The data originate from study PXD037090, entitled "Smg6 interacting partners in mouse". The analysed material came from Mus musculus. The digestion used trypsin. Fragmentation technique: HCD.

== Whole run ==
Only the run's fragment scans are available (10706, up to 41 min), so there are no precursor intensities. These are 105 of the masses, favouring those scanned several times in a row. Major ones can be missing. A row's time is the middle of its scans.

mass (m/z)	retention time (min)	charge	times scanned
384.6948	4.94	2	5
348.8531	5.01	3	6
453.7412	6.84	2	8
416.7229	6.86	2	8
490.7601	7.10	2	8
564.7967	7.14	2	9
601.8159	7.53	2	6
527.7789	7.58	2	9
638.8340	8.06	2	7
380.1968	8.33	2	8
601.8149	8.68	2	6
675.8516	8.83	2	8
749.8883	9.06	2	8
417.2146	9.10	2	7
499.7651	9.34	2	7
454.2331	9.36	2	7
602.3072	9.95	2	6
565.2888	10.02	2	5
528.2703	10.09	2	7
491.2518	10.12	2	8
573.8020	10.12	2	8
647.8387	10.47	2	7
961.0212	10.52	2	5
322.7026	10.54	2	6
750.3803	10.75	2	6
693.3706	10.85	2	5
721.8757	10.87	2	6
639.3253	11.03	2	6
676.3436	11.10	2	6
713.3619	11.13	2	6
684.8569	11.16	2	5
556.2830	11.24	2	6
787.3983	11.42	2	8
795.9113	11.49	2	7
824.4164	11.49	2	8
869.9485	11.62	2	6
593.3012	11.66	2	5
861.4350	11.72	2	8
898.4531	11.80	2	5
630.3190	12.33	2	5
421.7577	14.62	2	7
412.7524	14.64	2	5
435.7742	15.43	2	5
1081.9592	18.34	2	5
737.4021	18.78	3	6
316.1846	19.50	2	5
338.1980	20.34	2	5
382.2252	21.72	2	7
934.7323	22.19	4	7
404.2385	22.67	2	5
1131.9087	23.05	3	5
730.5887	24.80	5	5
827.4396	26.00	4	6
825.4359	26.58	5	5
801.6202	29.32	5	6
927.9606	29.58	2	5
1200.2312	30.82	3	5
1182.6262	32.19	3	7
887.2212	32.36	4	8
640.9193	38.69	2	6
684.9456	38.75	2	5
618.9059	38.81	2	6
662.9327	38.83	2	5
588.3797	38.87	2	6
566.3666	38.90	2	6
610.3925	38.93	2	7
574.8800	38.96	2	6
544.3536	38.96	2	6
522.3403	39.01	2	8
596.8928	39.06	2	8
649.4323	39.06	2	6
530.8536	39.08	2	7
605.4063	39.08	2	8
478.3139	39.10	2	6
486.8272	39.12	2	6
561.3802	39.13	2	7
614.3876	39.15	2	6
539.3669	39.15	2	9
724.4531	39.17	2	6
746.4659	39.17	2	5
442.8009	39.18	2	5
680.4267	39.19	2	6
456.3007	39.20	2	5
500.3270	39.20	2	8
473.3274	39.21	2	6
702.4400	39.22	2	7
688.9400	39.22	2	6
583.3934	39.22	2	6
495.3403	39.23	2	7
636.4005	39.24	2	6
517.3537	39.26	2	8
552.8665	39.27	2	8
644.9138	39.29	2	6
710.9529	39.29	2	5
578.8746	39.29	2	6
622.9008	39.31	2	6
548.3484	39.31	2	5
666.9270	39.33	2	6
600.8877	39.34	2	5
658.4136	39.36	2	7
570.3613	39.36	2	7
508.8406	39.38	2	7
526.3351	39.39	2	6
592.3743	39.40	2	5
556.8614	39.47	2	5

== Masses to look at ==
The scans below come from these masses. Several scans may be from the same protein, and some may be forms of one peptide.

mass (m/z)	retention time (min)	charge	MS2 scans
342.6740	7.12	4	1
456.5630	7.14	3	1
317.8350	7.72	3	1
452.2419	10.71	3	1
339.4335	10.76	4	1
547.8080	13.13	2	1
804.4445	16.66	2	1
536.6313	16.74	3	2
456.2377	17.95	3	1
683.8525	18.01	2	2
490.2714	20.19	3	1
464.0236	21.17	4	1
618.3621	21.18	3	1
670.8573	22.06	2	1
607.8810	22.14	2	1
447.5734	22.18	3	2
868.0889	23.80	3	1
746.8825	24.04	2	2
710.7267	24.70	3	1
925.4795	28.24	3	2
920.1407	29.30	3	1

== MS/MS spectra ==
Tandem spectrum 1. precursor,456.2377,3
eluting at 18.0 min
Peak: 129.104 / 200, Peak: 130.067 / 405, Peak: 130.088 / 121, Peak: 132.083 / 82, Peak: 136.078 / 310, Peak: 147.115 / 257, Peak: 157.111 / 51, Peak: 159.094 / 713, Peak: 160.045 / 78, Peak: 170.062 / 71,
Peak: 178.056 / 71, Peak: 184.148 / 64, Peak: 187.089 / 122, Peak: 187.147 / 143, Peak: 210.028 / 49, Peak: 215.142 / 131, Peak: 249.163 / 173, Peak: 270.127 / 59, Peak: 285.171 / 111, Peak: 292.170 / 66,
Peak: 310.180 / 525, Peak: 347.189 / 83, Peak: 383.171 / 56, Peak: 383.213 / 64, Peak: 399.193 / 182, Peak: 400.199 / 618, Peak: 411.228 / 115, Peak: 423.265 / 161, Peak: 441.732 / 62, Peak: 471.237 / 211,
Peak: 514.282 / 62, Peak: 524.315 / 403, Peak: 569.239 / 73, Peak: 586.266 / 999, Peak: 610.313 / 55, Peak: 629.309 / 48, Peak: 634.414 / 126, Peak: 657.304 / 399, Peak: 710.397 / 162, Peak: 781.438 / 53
Peak assignments:
y1-H2O 129.104
y1-NH3 130.088
Imm-Y 136.078
y1 147.115
Imm-W 159.094
int(TL-CO) 187.147
int(TL) 215.142
b2 285.171
y2-H2O 292.170
y2 310.180
y5-NH3²⁺ 347.189
b3-NH3 383.171
b3 400.199
y3 423.265
b4 471.237
y4 524.315
b5-NH3 569.239
b5 586.266
a6 629.309
b6 657.304
y5 710.397
y6 781.438
Proposed peptide: RQDADAWTLYK
Conf.: fairly high, 90%

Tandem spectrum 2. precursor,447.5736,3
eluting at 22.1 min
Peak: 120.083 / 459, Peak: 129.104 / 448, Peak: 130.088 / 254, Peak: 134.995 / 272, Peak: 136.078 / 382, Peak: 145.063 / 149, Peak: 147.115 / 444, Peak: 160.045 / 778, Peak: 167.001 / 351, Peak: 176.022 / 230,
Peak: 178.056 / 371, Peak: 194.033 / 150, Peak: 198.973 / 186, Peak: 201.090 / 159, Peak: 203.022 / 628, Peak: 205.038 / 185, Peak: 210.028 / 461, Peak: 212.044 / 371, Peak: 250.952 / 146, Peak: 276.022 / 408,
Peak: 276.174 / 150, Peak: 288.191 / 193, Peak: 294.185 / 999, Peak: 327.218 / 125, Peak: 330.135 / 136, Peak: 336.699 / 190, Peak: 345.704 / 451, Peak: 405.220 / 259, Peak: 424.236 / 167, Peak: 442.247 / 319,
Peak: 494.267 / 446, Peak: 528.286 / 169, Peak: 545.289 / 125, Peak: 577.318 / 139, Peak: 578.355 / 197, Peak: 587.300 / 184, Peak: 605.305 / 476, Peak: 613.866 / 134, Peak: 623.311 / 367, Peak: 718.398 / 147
Peak assignments:
Imm-F 120.083
y1-H2O 129.104
y1-NH3 130.088
Imm-Y 136.078
a2 145.063
y1 147.115
int(EA) 201.090
y2-H2O 276.174
y2 294.185
int(GIR) 327.218
int(EAE) 330.135
y3-H2O 405.220
b4-H2O 424.236
b4 442.247
y4 494.267
y8²⁺ 528.286
b5-H2O 587.300
y5 623.311
b6 718.398
Proposed peptide: DGIRYLEAEFK
Conf.: fairly high, 90%

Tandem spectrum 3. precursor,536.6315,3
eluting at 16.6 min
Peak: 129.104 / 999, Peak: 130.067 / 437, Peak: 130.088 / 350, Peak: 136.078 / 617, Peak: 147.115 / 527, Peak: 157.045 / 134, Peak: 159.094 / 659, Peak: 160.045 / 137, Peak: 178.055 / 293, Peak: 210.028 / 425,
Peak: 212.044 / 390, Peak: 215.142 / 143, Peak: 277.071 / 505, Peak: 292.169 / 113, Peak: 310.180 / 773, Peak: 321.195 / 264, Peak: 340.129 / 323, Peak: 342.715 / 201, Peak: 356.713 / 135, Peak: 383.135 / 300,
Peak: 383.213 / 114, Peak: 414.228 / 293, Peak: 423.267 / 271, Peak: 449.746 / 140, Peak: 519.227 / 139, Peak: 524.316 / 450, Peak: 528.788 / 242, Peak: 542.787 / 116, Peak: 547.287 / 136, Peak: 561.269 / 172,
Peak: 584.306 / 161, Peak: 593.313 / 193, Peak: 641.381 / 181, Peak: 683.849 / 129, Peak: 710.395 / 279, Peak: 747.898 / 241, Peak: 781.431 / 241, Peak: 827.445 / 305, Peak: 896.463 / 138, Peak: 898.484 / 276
Compared with scan 1, the neutral mass is about 241.18 Da heavier. Shared peaks include that scan's y1, y2, y3, y4, y5 and y6. Shifted by that mass: that scan's b3 to 641.381 (b5 here), b5 to 827.445 (b7 here), b6 to 898.484 (b8 here).
Peak assignments:
y1-H2O 129.104
y1-NH3 130.088
Imm-Y 136.078
y1 147.115
Imm-W 159.094
int(TL) 215.142
y2-H2O 292.169
y2 310.180
b5²⁺ 321.195
b6²⁺ 356.713
b7²⁺ 414.228
y3 423.267
b8²⁺ 449.746
y4 524.316
b9²⁺ 542.787
b10-H2O²⁺ 584.306
b10²⁺ 593.313
b5 641.381
y11²⁺ 683.849
y5 710.395
y12²⁺ 747.898
y6 781.431
b7 827.445
y7 896.463
b8 898.484
Proposed peptide: LKRQDADAWTLYK
Conf.: fairly high, 90%

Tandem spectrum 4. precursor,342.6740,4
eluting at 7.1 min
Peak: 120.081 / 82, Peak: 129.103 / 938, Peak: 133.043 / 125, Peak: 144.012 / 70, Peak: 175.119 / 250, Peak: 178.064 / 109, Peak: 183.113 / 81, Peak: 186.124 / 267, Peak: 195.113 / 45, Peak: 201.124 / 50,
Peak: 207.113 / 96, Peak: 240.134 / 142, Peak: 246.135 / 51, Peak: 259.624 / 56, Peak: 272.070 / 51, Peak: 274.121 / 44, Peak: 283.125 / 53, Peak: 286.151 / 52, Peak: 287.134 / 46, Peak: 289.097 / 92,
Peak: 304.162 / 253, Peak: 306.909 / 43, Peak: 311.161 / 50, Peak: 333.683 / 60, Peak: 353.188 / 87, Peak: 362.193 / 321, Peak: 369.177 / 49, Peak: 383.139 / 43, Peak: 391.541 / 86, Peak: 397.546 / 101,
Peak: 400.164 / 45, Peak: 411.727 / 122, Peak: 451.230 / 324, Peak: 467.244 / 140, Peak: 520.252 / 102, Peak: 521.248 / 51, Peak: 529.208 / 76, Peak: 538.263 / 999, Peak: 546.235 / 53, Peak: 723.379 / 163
Peak assignments:
Imm-F 120.081
a1 133.043
y1 175.119
int(GK) 186.124
b2-NH3 272.070
y2-H2O 286.151
y2-NH3 287.134
b2 289.097
y2 304.162
y5²⁺ 333.683
y6-H2O²⁺ 353.188
y6²⁺ 362.193
b3-NH3 400.164
y7²⁺ 411.727
y3 451.230
y8-H2O²⁺ 467.244
y4-H2O 520.252
b4-NH3 529.208
y4 538.263
b4 546.235
y6 723.379
Proposed peptide: C[Carbamidomethyl]QKEVGKSFER
Conf.: high, 99%

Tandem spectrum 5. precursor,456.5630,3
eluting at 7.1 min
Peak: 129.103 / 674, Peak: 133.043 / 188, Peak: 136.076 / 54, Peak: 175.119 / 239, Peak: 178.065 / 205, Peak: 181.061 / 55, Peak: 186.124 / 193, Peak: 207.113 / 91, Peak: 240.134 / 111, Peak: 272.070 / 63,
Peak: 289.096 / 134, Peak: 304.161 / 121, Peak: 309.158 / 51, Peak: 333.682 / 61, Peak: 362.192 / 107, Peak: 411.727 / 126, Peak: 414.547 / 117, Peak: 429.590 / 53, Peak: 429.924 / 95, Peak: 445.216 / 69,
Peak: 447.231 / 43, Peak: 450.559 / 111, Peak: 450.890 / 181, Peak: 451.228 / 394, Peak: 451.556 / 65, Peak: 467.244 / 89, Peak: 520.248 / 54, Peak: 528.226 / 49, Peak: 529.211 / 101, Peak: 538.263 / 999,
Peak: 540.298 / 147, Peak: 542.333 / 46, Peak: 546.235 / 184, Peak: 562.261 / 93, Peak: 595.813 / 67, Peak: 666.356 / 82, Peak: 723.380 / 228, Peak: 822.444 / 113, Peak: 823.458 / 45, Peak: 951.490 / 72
Same neutral mass as scan 4, at another charge and at about the same time. The peaks in common include that scan's y1, y2, y3, y4, y5²⁺, y6, y6²⁺ and y7²⁺.
Peak assignments:
a1 133.043
y1 175.119
int(GK) 186.124
b2-NH3 272.070
b2 289.096
y2 304.161
y5²⁺ 333.682
y6²⁺ 362.192
y7²⁺ 411.727
p-H2O³⁺ 450.559
p-NH3³⁺ 450.890
y3 451.228
y8-H2O²⁺ 467.244
y4-H2O 520.248
b4-H2O 528.226
b4-NH3 529.211
y4 538.263
y9²⁺ 540.298
b4 546.235
y10-NH3²⁺ 595.813
y5 666.356
y6 723.380
y7 822.444
y8 951.490
Proposed peptide: C[Carbamidomethyl]QKEVGKSFER
Conf.: high, 99%

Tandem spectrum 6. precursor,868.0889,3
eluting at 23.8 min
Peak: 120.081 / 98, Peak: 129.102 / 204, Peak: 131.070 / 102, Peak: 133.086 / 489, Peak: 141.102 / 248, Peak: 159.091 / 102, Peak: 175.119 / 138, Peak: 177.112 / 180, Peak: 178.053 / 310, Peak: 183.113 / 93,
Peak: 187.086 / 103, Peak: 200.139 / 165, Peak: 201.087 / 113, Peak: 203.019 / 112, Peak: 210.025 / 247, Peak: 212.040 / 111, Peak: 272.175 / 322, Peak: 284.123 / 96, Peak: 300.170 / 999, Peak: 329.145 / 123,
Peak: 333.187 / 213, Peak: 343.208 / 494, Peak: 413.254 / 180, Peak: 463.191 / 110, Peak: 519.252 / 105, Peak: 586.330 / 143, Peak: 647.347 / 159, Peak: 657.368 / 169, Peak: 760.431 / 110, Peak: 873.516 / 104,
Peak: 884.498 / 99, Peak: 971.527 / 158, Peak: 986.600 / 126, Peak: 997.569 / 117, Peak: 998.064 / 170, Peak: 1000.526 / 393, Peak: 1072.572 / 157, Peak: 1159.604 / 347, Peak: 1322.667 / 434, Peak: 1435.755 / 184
Peak assignments:
y1 175.119
b2 201.087
b3 329.145
y3 333.187
y5 519.252
y6 647.347
y7 760.431
y8 873.516
y9 986.600
y18²⁺ 1000.526
Proposed peptide: AEQC[Carbamidomethyl]NPGELC[Carbamidomethyl]QETVLLIKADGTR
Conf.: fairly high, 90%
Probably mixed in: LWIYSTSNLASGVPAR, charge 2, m/z 867.96; its peaks: b2 300.170, y3 343.208, b3 413.254, y6 586.330, y7 657.368, y9 884.498, y10 971.527, y11 1072.572, y12 1159.604, y13 1322.667, y14 1435.755

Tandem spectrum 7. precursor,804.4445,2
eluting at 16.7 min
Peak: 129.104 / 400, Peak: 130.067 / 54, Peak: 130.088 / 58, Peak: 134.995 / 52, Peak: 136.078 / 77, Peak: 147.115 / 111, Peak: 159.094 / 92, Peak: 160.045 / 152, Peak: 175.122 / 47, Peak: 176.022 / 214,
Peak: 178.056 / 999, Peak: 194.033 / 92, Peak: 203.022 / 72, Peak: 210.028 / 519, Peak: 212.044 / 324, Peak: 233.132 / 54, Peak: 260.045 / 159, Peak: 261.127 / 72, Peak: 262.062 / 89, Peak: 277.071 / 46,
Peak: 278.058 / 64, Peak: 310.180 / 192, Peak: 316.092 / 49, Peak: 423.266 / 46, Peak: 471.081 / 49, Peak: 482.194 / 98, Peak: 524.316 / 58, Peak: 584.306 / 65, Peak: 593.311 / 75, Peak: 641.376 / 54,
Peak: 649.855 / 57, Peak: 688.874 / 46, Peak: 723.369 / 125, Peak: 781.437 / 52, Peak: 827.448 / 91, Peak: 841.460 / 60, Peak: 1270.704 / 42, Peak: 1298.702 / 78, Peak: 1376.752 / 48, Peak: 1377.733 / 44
Same neutral mass as scan 3, in a different charge state and at about the same time. The peaks in common include that scan's b5, b7, b10²⁺, y1, y2, y3, y4 and y6.
Peak assignments:
y1-H2O 129.104
y1-NH3 130.088
Imm-Y 136.078
y1 147.115
Imm-W 159.094
y2 310.180
y3 423.266
y4 524.316
b10-H2O²⁺ 584.306
b10²⁺ 593.311
b5 641.376
b11²⁺ 649.855
y6 781.437
b7 827.448
a11 1270.704
b11 1298.702
Proposed peptide: LKRQDADAWTLYK
Conf.: fairly high, 90%

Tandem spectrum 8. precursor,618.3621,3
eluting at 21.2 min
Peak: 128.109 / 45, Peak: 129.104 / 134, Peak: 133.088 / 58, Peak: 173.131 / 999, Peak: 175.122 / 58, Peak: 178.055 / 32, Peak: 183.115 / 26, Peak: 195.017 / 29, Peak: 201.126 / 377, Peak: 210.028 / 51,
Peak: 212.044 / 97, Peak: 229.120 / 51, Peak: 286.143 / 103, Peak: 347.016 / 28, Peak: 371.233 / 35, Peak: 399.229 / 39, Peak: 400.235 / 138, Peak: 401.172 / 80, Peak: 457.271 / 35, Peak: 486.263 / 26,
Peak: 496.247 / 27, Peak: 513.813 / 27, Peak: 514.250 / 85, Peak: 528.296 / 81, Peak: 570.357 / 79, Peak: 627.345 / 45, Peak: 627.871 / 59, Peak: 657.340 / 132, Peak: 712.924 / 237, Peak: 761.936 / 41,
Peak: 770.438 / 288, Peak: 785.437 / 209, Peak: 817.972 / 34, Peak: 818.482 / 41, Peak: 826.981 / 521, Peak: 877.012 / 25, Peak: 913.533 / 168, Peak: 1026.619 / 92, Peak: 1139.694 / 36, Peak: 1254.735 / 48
Peak assignments:
a2 173.131
y1 175.122
b2-H2O 183.115
b2 201.126
int(ID) 229.120
int(IDG) 286.143
int(IDGL) 399.229
y4 400.235
int(DGLD) 401.172
y8²⁺ 457.271
b5 486.263
y9²⁺ 513.813
y5 528.296
y10²⁺ 570.357
y11²⁺ 627.871
y6 657.340
y13²⁺ 712.924
y14²⁺ 770.438
y7 785.437
y15-H2O²⁺ 817.972
y15²⁺ 826.981
y8 913.533
y9 1026.619
y11 1254.735
Proposed peptide: TVIDGLDLLKKEQPGAR
Conf.: fairly high, 90%

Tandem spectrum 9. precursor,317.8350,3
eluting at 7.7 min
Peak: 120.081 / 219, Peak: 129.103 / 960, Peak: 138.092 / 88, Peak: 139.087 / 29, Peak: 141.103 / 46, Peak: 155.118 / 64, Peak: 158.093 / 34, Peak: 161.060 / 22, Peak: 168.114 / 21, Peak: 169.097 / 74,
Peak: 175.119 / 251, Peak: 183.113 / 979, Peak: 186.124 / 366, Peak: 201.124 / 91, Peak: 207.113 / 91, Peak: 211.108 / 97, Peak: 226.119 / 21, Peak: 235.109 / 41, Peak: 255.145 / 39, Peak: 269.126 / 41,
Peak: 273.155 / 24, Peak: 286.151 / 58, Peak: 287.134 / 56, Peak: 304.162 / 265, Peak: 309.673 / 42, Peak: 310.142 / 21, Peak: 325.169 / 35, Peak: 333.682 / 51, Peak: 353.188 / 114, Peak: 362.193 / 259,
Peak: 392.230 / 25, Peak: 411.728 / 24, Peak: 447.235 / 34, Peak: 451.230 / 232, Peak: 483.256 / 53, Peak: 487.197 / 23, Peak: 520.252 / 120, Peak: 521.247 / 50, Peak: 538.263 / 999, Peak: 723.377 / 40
Relative to scan 4, the neutral mass is about 416.18 Da lighter. Recurring here: that scan's y1, y2, y3, y4, y5²⁺, y6, y6²⁺ and y7²⁺.
Peak assignments:
Imm-F 120.081
y1-NH3 158.093
y1 175.119
int(GK) 186.124
a2 201.124
int(SF-CO) 207.113
b2-H2O 211.108
y3²⁺ 226.119
int(SF) 235.109
int(GKS-H2O) 255.145
int(GKS) 273.155
y2-H2O 286.151
y2-NH3 287.134
y2 304.162
y5-NH3²⁺ 325.169
y5²⁺ 333.682
y6-H2O²⁺ 353.188
y6²⁺ 362.193
y7²⁺ 411.728
y3 451.230
b5-H2O 483.256
y4-H2O 520.252
y4 538.263
y6 723.377
Proposed peptide: EVGKSFER
Conf.: high, 99%

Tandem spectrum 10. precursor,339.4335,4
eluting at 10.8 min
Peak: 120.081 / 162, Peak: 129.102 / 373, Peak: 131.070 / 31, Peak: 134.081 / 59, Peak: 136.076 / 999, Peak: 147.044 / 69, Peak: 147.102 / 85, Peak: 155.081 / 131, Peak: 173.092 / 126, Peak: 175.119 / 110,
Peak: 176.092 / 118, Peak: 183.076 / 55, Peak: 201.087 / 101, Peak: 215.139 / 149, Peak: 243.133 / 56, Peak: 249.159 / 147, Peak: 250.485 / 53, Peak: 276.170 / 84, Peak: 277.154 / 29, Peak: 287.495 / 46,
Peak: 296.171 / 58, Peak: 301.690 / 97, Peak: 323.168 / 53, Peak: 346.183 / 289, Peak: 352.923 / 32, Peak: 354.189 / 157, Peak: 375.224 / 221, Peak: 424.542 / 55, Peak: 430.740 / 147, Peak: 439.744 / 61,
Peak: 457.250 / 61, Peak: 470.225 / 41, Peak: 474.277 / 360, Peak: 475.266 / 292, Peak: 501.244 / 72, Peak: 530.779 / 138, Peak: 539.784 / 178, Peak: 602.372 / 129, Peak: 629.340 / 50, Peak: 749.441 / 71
Peak assignments:
Imm-F 120.081
Imm-Y 136.076
int(EA-CO) 173.092
y1 175.119
int(EA-H2O) 183.076
int(EA) 201.087
int(LE-CO) 215.139
int(LE) 243.133
a2 249.159
y6³⁺ 250.485
int(FK) 276.170
b2 277.154
y5²⁺ 301.690
y3 346.183
y6²⁺ 375.224
y7-H2O²⁺ 430.740
y7²⁺ 439.744
y4-NH3 457.250
y4 474.277
y8²⁺ 475.266
y9-H2O²⁺ 530.779
y9²⁺ 539.784
y5 602.372
y6 749.441
Proposed peptide: YLEAEFKKGNR
Conf.: high, 99%

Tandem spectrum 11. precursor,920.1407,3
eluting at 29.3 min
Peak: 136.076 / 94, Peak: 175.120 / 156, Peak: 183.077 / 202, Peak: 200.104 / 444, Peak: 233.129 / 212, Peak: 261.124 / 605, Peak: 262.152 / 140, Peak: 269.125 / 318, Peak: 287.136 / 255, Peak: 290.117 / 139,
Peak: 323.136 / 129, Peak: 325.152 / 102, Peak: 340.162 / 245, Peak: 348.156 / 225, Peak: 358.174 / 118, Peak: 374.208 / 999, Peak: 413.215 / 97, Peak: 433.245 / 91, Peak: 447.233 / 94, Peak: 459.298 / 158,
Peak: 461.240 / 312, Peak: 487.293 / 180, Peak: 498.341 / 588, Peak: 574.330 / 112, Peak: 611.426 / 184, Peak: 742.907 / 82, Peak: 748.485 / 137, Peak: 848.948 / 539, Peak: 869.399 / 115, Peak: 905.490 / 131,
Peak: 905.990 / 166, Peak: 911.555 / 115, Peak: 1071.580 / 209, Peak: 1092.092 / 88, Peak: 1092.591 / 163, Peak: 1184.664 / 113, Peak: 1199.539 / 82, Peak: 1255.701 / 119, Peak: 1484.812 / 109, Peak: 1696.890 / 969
Peak assignments:
Imm-Y 136.076
y1 175.120
b2-NH3 183.077
b2 200.104
int(PY-CO) 233.129
int(PY) 261.124
b3-H2O 269.125
b3 287.136
int(SAM) 290.117
b4-H2O 340.162
int(SPY) 348.156
b4 358.174
int(PYL) 374.208
int(SPYL) 461.240
int(PYLI) 487.293
y4 498.341
y5 611.426
y12²⁺ 742.907
y6 748.485
y14²⁺ 848.948
y15²⁺ 905.490
y15²⁺ iso1 905.990
y7 911.555
y8 1071.580
y18²⁺ 1092.092
y18²⁺ iso1 1092.591
y9 1184.664
y10 1255.701
y12 1484.812
y14 1696.890
Proposed peptide: AQSAMSPYLIPDTQALC[Carbamidomethyl]YHLPLIR
Conf.: high, 99%

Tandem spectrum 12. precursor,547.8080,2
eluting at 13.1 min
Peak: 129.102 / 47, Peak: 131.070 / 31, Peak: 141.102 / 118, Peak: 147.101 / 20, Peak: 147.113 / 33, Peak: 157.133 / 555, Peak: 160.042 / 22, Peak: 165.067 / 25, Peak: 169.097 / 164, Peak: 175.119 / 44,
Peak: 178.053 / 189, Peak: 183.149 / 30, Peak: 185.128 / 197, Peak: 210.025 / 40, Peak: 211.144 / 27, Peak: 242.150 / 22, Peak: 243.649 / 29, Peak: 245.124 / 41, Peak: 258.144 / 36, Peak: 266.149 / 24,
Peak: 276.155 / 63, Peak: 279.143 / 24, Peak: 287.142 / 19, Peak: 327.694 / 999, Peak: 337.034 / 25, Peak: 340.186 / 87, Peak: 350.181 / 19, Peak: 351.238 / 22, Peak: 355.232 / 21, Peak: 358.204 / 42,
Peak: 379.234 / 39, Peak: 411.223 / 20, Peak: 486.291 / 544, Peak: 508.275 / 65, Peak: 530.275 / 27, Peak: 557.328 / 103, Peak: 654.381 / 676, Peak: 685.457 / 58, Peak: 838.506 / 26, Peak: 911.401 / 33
Peak assignments: no assignments
Proposed peptide: unassigned

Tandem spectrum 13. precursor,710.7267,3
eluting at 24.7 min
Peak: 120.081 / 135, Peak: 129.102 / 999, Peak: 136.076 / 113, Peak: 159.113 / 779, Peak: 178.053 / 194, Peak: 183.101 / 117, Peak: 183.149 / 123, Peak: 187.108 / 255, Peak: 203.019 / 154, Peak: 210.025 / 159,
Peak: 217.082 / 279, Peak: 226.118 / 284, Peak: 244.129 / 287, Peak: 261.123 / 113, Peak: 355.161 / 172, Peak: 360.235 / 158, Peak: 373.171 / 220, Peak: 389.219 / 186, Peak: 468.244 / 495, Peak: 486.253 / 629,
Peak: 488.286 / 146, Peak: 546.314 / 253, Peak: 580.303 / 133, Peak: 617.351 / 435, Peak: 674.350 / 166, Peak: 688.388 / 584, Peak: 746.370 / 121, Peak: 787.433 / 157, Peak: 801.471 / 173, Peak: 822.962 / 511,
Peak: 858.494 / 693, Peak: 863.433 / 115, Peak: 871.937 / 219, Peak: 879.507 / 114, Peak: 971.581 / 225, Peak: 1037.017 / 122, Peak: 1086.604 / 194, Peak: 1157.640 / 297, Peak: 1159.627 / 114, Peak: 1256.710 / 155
Peak assignments:
y4-NH3²⁺ 244.129
b10²⁺ 580.303
y5 617.351
b6 674.350
b7 787.433
y7 858.494
y8 971.581
b10 1159.627
y10 1256.710
Proposed peptide: HGHVRSLSERLLQLSLER
Conf.: fairly high, 90%

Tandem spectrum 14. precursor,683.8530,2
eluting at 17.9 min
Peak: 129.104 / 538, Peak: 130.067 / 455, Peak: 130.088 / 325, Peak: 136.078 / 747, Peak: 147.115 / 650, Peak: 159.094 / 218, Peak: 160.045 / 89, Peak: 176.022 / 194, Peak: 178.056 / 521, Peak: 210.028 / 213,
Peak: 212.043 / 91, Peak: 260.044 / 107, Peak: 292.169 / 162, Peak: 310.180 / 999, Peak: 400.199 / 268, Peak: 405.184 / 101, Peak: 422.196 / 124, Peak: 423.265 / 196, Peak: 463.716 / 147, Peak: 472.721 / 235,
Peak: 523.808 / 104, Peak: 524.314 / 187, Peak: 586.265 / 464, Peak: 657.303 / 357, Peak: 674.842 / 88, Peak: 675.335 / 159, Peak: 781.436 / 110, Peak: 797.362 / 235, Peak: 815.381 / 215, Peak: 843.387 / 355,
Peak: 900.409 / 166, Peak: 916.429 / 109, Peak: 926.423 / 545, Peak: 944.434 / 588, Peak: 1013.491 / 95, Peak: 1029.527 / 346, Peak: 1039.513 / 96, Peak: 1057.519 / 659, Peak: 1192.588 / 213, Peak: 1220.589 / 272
Same neutral mass as scan 1, in a different charge state and at about the same time. Shared peaks include scan 1's b3, b5, b6, y1, y2, y3, y4 and y6.
Peak assignments:
y1-H2O 129.104
y1-NH3 130.088
Imm-Y 136.078
y1 147.115
Imm-W 159.094
y2-H2O 292.169
y2 310.180
b3 400.199
b7²⁺ 422.196
y3 423.265
b8-H2O²⁺ 463.716
b8²⁺ 472.721
y4 524.314
b5 586.265
b6 657.303
p-H2O²⁺ 674.842
p-NH3²⁺ 675.335
y6 781.436
b7 843.387
b8-H2O 926.423
b8 944.434
a9 1029.527
b9-H2O 1039.513
b9 1057.519
y10-H2O 1192.588
b10 1220.589
Proposed peptide: RQDADAWTLYK
Conf.: fairly high, 90%

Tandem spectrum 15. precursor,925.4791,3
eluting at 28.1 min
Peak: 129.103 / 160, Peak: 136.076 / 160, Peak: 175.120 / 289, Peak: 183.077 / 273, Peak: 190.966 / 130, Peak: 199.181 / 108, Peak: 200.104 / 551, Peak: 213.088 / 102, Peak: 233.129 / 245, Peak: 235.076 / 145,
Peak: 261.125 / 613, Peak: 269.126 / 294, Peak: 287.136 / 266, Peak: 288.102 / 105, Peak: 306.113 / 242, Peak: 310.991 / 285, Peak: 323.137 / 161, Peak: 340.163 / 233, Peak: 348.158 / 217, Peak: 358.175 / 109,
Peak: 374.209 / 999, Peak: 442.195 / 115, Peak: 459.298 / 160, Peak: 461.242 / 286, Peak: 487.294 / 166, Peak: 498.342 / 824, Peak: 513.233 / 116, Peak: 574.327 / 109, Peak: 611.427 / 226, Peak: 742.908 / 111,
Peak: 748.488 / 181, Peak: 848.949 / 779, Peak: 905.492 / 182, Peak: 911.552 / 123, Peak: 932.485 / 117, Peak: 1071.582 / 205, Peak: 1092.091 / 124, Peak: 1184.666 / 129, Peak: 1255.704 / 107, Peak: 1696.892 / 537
Against scan 11, the neutral mass is about 16.02 Da heavier. Recurring here: scan 11's y8, y9, y10, y12²⁺, y14, y14²⁺, y15²⁺ and y18²⁺.
Peak assignments:
Imm-Y 136.076
y1 175.120
b2-NH3 183.077
b2 200.104
int(PD) 213.088
int(PY-CO) 233.129
int(M[Oxidation]S) 235.076
int(PY) 261.125
b3-H2O 269.126
b3 287.136
int(SAM[Oxidation]-H2O) 288.102
int(SAM[Oxidation]) 306.113
b4-H2O 340.163
int(SPY) 348.158
b4 358.175
int(PYL) 374.209
int(PDTQ) 442.195
int(SPYL) 461.242
int(PYLI) 487.294
y4 498.342
int(PDTQA) 513.233
y5 611.427
y12²⁺ 742.908
y6 748.488
y14²⁺ 848.949
y15²⁺ 905.492
y7 911.552
y8 1071.582
y18²⁺ 1092.091
y9 1184.666
y10 1255.704
y14 1696.892
Proposed peptide: AQSAM[Oxidation]SPYLIPDTQALC[Carbamidomethyl]YHLPLIR
Conf.: high, 99%

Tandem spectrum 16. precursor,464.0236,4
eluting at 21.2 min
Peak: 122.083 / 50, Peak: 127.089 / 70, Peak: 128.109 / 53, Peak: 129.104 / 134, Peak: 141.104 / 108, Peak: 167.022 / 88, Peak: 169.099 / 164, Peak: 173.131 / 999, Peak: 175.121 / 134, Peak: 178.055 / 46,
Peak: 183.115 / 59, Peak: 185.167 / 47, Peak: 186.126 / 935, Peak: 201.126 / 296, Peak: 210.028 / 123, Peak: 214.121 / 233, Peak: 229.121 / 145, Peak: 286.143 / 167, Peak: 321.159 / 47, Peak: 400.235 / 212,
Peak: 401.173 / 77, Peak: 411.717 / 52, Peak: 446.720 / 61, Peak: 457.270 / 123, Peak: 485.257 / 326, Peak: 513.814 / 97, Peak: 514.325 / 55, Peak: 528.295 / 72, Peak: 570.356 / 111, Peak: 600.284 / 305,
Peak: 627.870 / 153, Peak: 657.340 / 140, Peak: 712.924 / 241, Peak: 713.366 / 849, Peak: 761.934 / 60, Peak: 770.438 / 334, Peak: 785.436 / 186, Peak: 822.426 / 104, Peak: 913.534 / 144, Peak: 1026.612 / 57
Same neutral mass as scan 8, at another charge and at about the same time. The peaks in common include that scan's y8, y8²⁺, y9, y9²⁺, y10²⁺, y11²⁺, y13²⁺ and y14²⁺.
Peak assignments:
a2 173.131
y1 175.121
b2-H2O 183.115
b2 201.126
int(ID) 229.121
int(IDG) 286.143
y4 400.235
int(DGLD) 401.173
y8²⁺ 457.270
y9²⁺ 513.814
y5 528.295
y10²⁺ 570.356
y11²⁺ 627.870
y6 657.340
y13²⁺ 712.924
y14²⁺ 770.438
y7 785.436
y8 913.534
y9 1026.612
Proposed peptide: TVIDGLDLLKKEQPGAR
Conf.: fairly high, 90%

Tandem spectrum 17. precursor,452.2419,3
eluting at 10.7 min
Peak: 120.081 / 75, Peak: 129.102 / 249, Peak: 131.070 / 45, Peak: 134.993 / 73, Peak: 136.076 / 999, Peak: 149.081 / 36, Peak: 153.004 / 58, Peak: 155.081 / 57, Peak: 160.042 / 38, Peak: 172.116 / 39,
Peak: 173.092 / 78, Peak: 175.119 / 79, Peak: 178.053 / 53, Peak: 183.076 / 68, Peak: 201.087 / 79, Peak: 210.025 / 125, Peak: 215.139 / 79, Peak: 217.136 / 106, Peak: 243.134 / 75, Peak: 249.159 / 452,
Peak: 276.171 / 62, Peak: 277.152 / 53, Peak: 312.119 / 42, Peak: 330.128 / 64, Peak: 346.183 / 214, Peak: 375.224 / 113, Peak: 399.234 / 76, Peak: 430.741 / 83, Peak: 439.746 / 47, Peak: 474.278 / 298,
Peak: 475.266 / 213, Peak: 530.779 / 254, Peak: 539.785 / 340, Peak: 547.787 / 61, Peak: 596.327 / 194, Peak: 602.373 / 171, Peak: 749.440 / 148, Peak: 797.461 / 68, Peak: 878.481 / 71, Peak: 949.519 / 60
The same neutral mass as scan 10, at another charge and at about the same time. Shared peaks include scan 10's y3, y4, y5, y6, y6²⁺, y7²⁺, y8²⁺ and y9²⁺.
Peak assignments:
Imm-F 120.081
Imm-Y 136.076
int(EA-CO) 173.092
y1 175.119
int(EA-H2O) 183.076
int(EA) 201.087
int(LE-CO) 215.139
int(LE) 243.134
a2 249.159
int(FK) 276.171
b2 277.152
int(EAE-H2O) 312.119
int(EAE) 330.128
y3 346.183
y6²⁺ 375.224
y7-H2O²⁺ 430.741
y7²⁺ 439.746
y4 474.278
y8²⁺ 475.266
y9-H2O²⁺ 530.779
y9²⁺ 539.785
y10²⁺ 596.327
y5 602.373
y6 749.440
y7 878.481
y8 949.519
Proposed peptide: YLEAEFKKGNR
Conf.: high, 99%

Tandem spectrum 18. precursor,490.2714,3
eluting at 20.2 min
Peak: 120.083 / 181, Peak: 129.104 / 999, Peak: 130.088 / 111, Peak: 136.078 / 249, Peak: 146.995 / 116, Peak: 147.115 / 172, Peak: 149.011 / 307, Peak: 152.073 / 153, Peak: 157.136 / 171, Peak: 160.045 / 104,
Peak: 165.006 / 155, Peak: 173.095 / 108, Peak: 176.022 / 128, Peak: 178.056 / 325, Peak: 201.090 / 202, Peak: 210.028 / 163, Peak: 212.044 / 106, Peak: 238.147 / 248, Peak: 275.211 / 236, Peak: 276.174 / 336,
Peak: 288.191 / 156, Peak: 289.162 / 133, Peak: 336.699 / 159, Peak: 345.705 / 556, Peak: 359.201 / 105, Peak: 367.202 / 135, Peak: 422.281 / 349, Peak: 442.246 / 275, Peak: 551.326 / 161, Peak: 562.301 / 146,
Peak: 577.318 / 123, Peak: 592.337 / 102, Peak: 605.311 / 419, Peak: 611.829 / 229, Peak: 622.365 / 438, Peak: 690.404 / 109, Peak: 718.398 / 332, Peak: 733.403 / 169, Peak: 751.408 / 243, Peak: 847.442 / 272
Relative to scan 2, the neutral mass is about 128.09 Da heavier. Recurring here: that scan's b4, b6 and y1. Moved by the same mass, divided by the ion's charge: that scan's y2 to 422.281 (y3 here), y4 to 622.365 (y5 here), y5 to 751.408 (y6 here), y8²⁺ to 592.337 (y9²⁺ here).
Peak assignments:
Imm-F 120.083
y1-H2O 129.104
y1-NH3 130.088
Imm-Y 136.078
y1 147.115
int(EA-CO) 173.095
int(EA) 201.090
y2 275.211
int(FK) 276.174
y6-H2O²⁺ 367.202
y3 422.281
b4 442.246
y4 551.326
a5 577.318
y9²⁺ 592.337
b5 605.311
y5 622.365
a6 690.404
b6 718.398
y6-H2O 733.403
y6 751.408
b7 847.442
Proposed peptide: DGIRYLEAEFKK
Conf.: fairly high, 90%

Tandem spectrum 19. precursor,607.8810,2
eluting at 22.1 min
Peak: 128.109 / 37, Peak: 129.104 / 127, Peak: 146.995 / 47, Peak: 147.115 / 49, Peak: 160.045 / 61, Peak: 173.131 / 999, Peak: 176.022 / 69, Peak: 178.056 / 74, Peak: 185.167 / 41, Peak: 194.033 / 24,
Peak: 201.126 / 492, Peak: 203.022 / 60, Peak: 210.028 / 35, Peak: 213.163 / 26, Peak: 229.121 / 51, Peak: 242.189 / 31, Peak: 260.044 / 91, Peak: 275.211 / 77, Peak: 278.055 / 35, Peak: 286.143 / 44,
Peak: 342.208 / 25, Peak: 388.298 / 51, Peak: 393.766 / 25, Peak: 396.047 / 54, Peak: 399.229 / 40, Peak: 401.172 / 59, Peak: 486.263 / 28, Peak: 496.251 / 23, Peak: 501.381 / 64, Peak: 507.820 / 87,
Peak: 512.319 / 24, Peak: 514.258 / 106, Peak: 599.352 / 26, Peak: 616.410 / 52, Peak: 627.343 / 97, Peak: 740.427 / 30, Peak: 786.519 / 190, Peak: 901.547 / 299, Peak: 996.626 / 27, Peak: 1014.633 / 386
Relative to scan 8, this peptide measures about 638.32 Da lighter. The peaks in common include scan 8's b2 and b5. Moved by the same mass, divided by the ion's charge: that scan's y7 to 147.115 (y1 here), y8 to 275.211 (y2 here), y9 to 388.298 (y3 here), y11 to 616.410 (y5 here), y13²⁺ to 393.766 (y7²⁺ here).
Peak assignments:
y1-H2O 129.104
y1 147.115
a2 173.131
int(VI-CO) 185.167
b2 201.126
int(VI) 213.163
int(ID) 229.121
int(LK) 242.189
y2 275.211
int(IDG) 286.143
int(LDL) 342.208
y3 388.298
y7²⁺ 393.766
int(IDGL) 399.229
int(DGLD) 401.172
b5 486.263
y4 501.381
y9²⁺ 507.820
b6 599.352
y5 616.410
y7 786.519
y8 901.547
y9-H2O 996.626
y9 1014.633
Proposed peptide: TVIDGLDLLKK
Conf.: fairly high, 90%

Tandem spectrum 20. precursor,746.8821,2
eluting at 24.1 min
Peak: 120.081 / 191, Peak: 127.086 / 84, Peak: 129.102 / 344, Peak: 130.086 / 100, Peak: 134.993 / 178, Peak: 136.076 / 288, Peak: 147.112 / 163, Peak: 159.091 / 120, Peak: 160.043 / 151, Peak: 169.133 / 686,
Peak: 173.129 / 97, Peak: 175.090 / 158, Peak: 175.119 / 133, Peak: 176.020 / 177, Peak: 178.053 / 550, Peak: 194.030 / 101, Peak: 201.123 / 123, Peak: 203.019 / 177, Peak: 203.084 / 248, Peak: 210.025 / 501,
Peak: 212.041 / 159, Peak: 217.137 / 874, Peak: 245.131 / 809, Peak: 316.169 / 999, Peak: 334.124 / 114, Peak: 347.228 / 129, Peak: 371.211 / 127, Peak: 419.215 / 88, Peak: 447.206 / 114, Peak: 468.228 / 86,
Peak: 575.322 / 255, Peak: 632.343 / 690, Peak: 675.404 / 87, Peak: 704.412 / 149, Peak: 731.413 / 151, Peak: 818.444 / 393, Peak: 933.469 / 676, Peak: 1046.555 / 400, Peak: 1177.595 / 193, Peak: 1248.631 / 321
Peak assignments:
y1-H2O 129.102
y1-NH3 130.086
y1 147.112
int(TV-CO) 173.129
int(MA-CO) 175.090
int(TV) 201.123
int(MA) 203.084
a2 217.137
b2 245.131
b3 316.169
int(MAM) 334.124
y3 347.228
a4 419.215
b4 447.206
y5 575.322
y6 632.343
y7 731.413
y8 818.444
y9 933.469
y10 1046.555
y11 1177.595
y12 1248.631
Proposed peptide: LMAMIDSVGPMTVK
Conf.: high, 99%

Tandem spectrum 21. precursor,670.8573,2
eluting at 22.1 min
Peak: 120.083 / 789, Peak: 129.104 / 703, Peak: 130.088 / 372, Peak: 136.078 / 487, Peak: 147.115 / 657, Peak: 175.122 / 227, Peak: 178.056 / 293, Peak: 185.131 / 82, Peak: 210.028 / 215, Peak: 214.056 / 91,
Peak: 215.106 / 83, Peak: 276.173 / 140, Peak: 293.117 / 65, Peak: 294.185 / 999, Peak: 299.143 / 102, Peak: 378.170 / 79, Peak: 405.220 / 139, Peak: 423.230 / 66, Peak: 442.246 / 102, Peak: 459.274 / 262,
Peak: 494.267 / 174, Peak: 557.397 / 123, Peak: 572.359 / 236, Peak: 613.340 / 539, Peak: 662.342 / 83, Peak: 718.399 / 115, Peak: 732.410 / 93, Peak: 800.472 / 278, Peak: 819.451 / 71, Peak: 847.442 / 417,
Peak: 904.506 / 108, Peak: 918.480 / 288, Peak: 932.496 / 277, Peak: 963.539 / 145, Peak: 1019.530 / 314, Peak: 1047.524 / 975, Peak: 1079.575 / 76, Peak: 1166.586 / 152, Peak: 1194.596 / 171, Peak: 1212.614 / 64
Same neutral mass as scan 2, at another charge and at about the same time. Recurring here: scan 2's b4, b6, y1, y2 and y4.
Peak assignments:
Imm-F 120.083
y1-H2O 129.104
y1-NH3 130.088
Imm-Y 136.078
y1 147.115
y2-H2O 276.173
y2 294.185
y3-H2O 405.220
y3 423.230
b4 442.246
y4 494.267
y10²⁺ 613.340
p-NH3²⁺ 662.342
b6 718.399
a7 819.451
b7 847.442
b8 918.480
a9 1019.530
b9 1047.524
b10 1194.596
Proposed peptide: DGIRYLEAEFK
Conf.: fairly high, 90%

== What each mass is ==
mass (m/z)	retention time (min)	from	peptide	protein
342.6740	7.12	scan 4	C[Carbamidomethyl]QKEVGKSFER	Smg5
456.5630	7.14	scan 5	C[Carbamidomethyl]QKEVGKSFER	Smg5
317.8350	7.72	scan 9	EVGKSFER	Smg5
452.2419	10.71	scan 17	YLEAEFKKGNR	Smg5
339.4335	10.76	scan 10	YLEAEFKKGNR	Smg5
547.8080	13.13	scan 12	unknown	-
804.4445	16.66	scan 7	LKRQDADAWTLYK	Smg5
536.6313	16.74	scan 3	LKRQDADAWTLYK	Smg5
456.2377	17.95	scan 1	RQDADAWTLYK	Smg5
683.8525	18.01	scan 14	RQDADAWTLYK	Smg5
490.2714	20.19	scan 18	DGIRYLEAEFKK	Smg5
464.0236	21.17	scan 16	TVIDGLDLLKKEQPGAR	Smg5
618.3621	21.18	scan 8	TVIDGLDLLKKEQPGAR	Smg5
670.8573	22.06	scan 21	DGIRYLEAEFK	Smg5
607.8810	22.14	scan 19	TVIDGLDLLKK	Smg5
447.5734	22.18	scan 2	DGIRYLEAEFK	Smg5
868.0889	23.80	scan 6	AEQC[Carbamidomethyl]NPGELC[Carbamidomethyl]QETVLLIKADGTR	Tex101
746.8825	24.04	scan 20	LMAMIDSVGPMTVK	Tex101
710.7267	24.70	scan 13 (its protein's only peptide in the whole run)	HGHVRSLSERLLQLSLER	Amotl2 (rests on one peptide)
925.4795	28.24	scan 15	AQSAM[Oxidation]SPYLIPDTQALC[Carbamidomethyl]YHLPLIR	Smg5
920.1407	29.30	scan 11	AQSAMSPYLIPDTQALC[Carbamidomethyl]YHLPLIR	Smg5

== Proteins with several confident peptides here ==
- Scans 1, 2, 3, 4, 5, 7, 8, 9, 10, 11, 14, 15, 16, 17, 18, 19 and 21: 10 peptides of Nonsense-mediated mRNA decay factor SMG5 (Smg5, Q6ZPY2). These scans cover residues 850-873, 888-919, 923-933 and 936-948 of its 1017 residues.
- Scans 6 and 20: 2 peptides of Testis-expressed protein 101 (Tex101, Q9JMI7). These scans cover residues 50-72 and 194-207 of its 250 residues.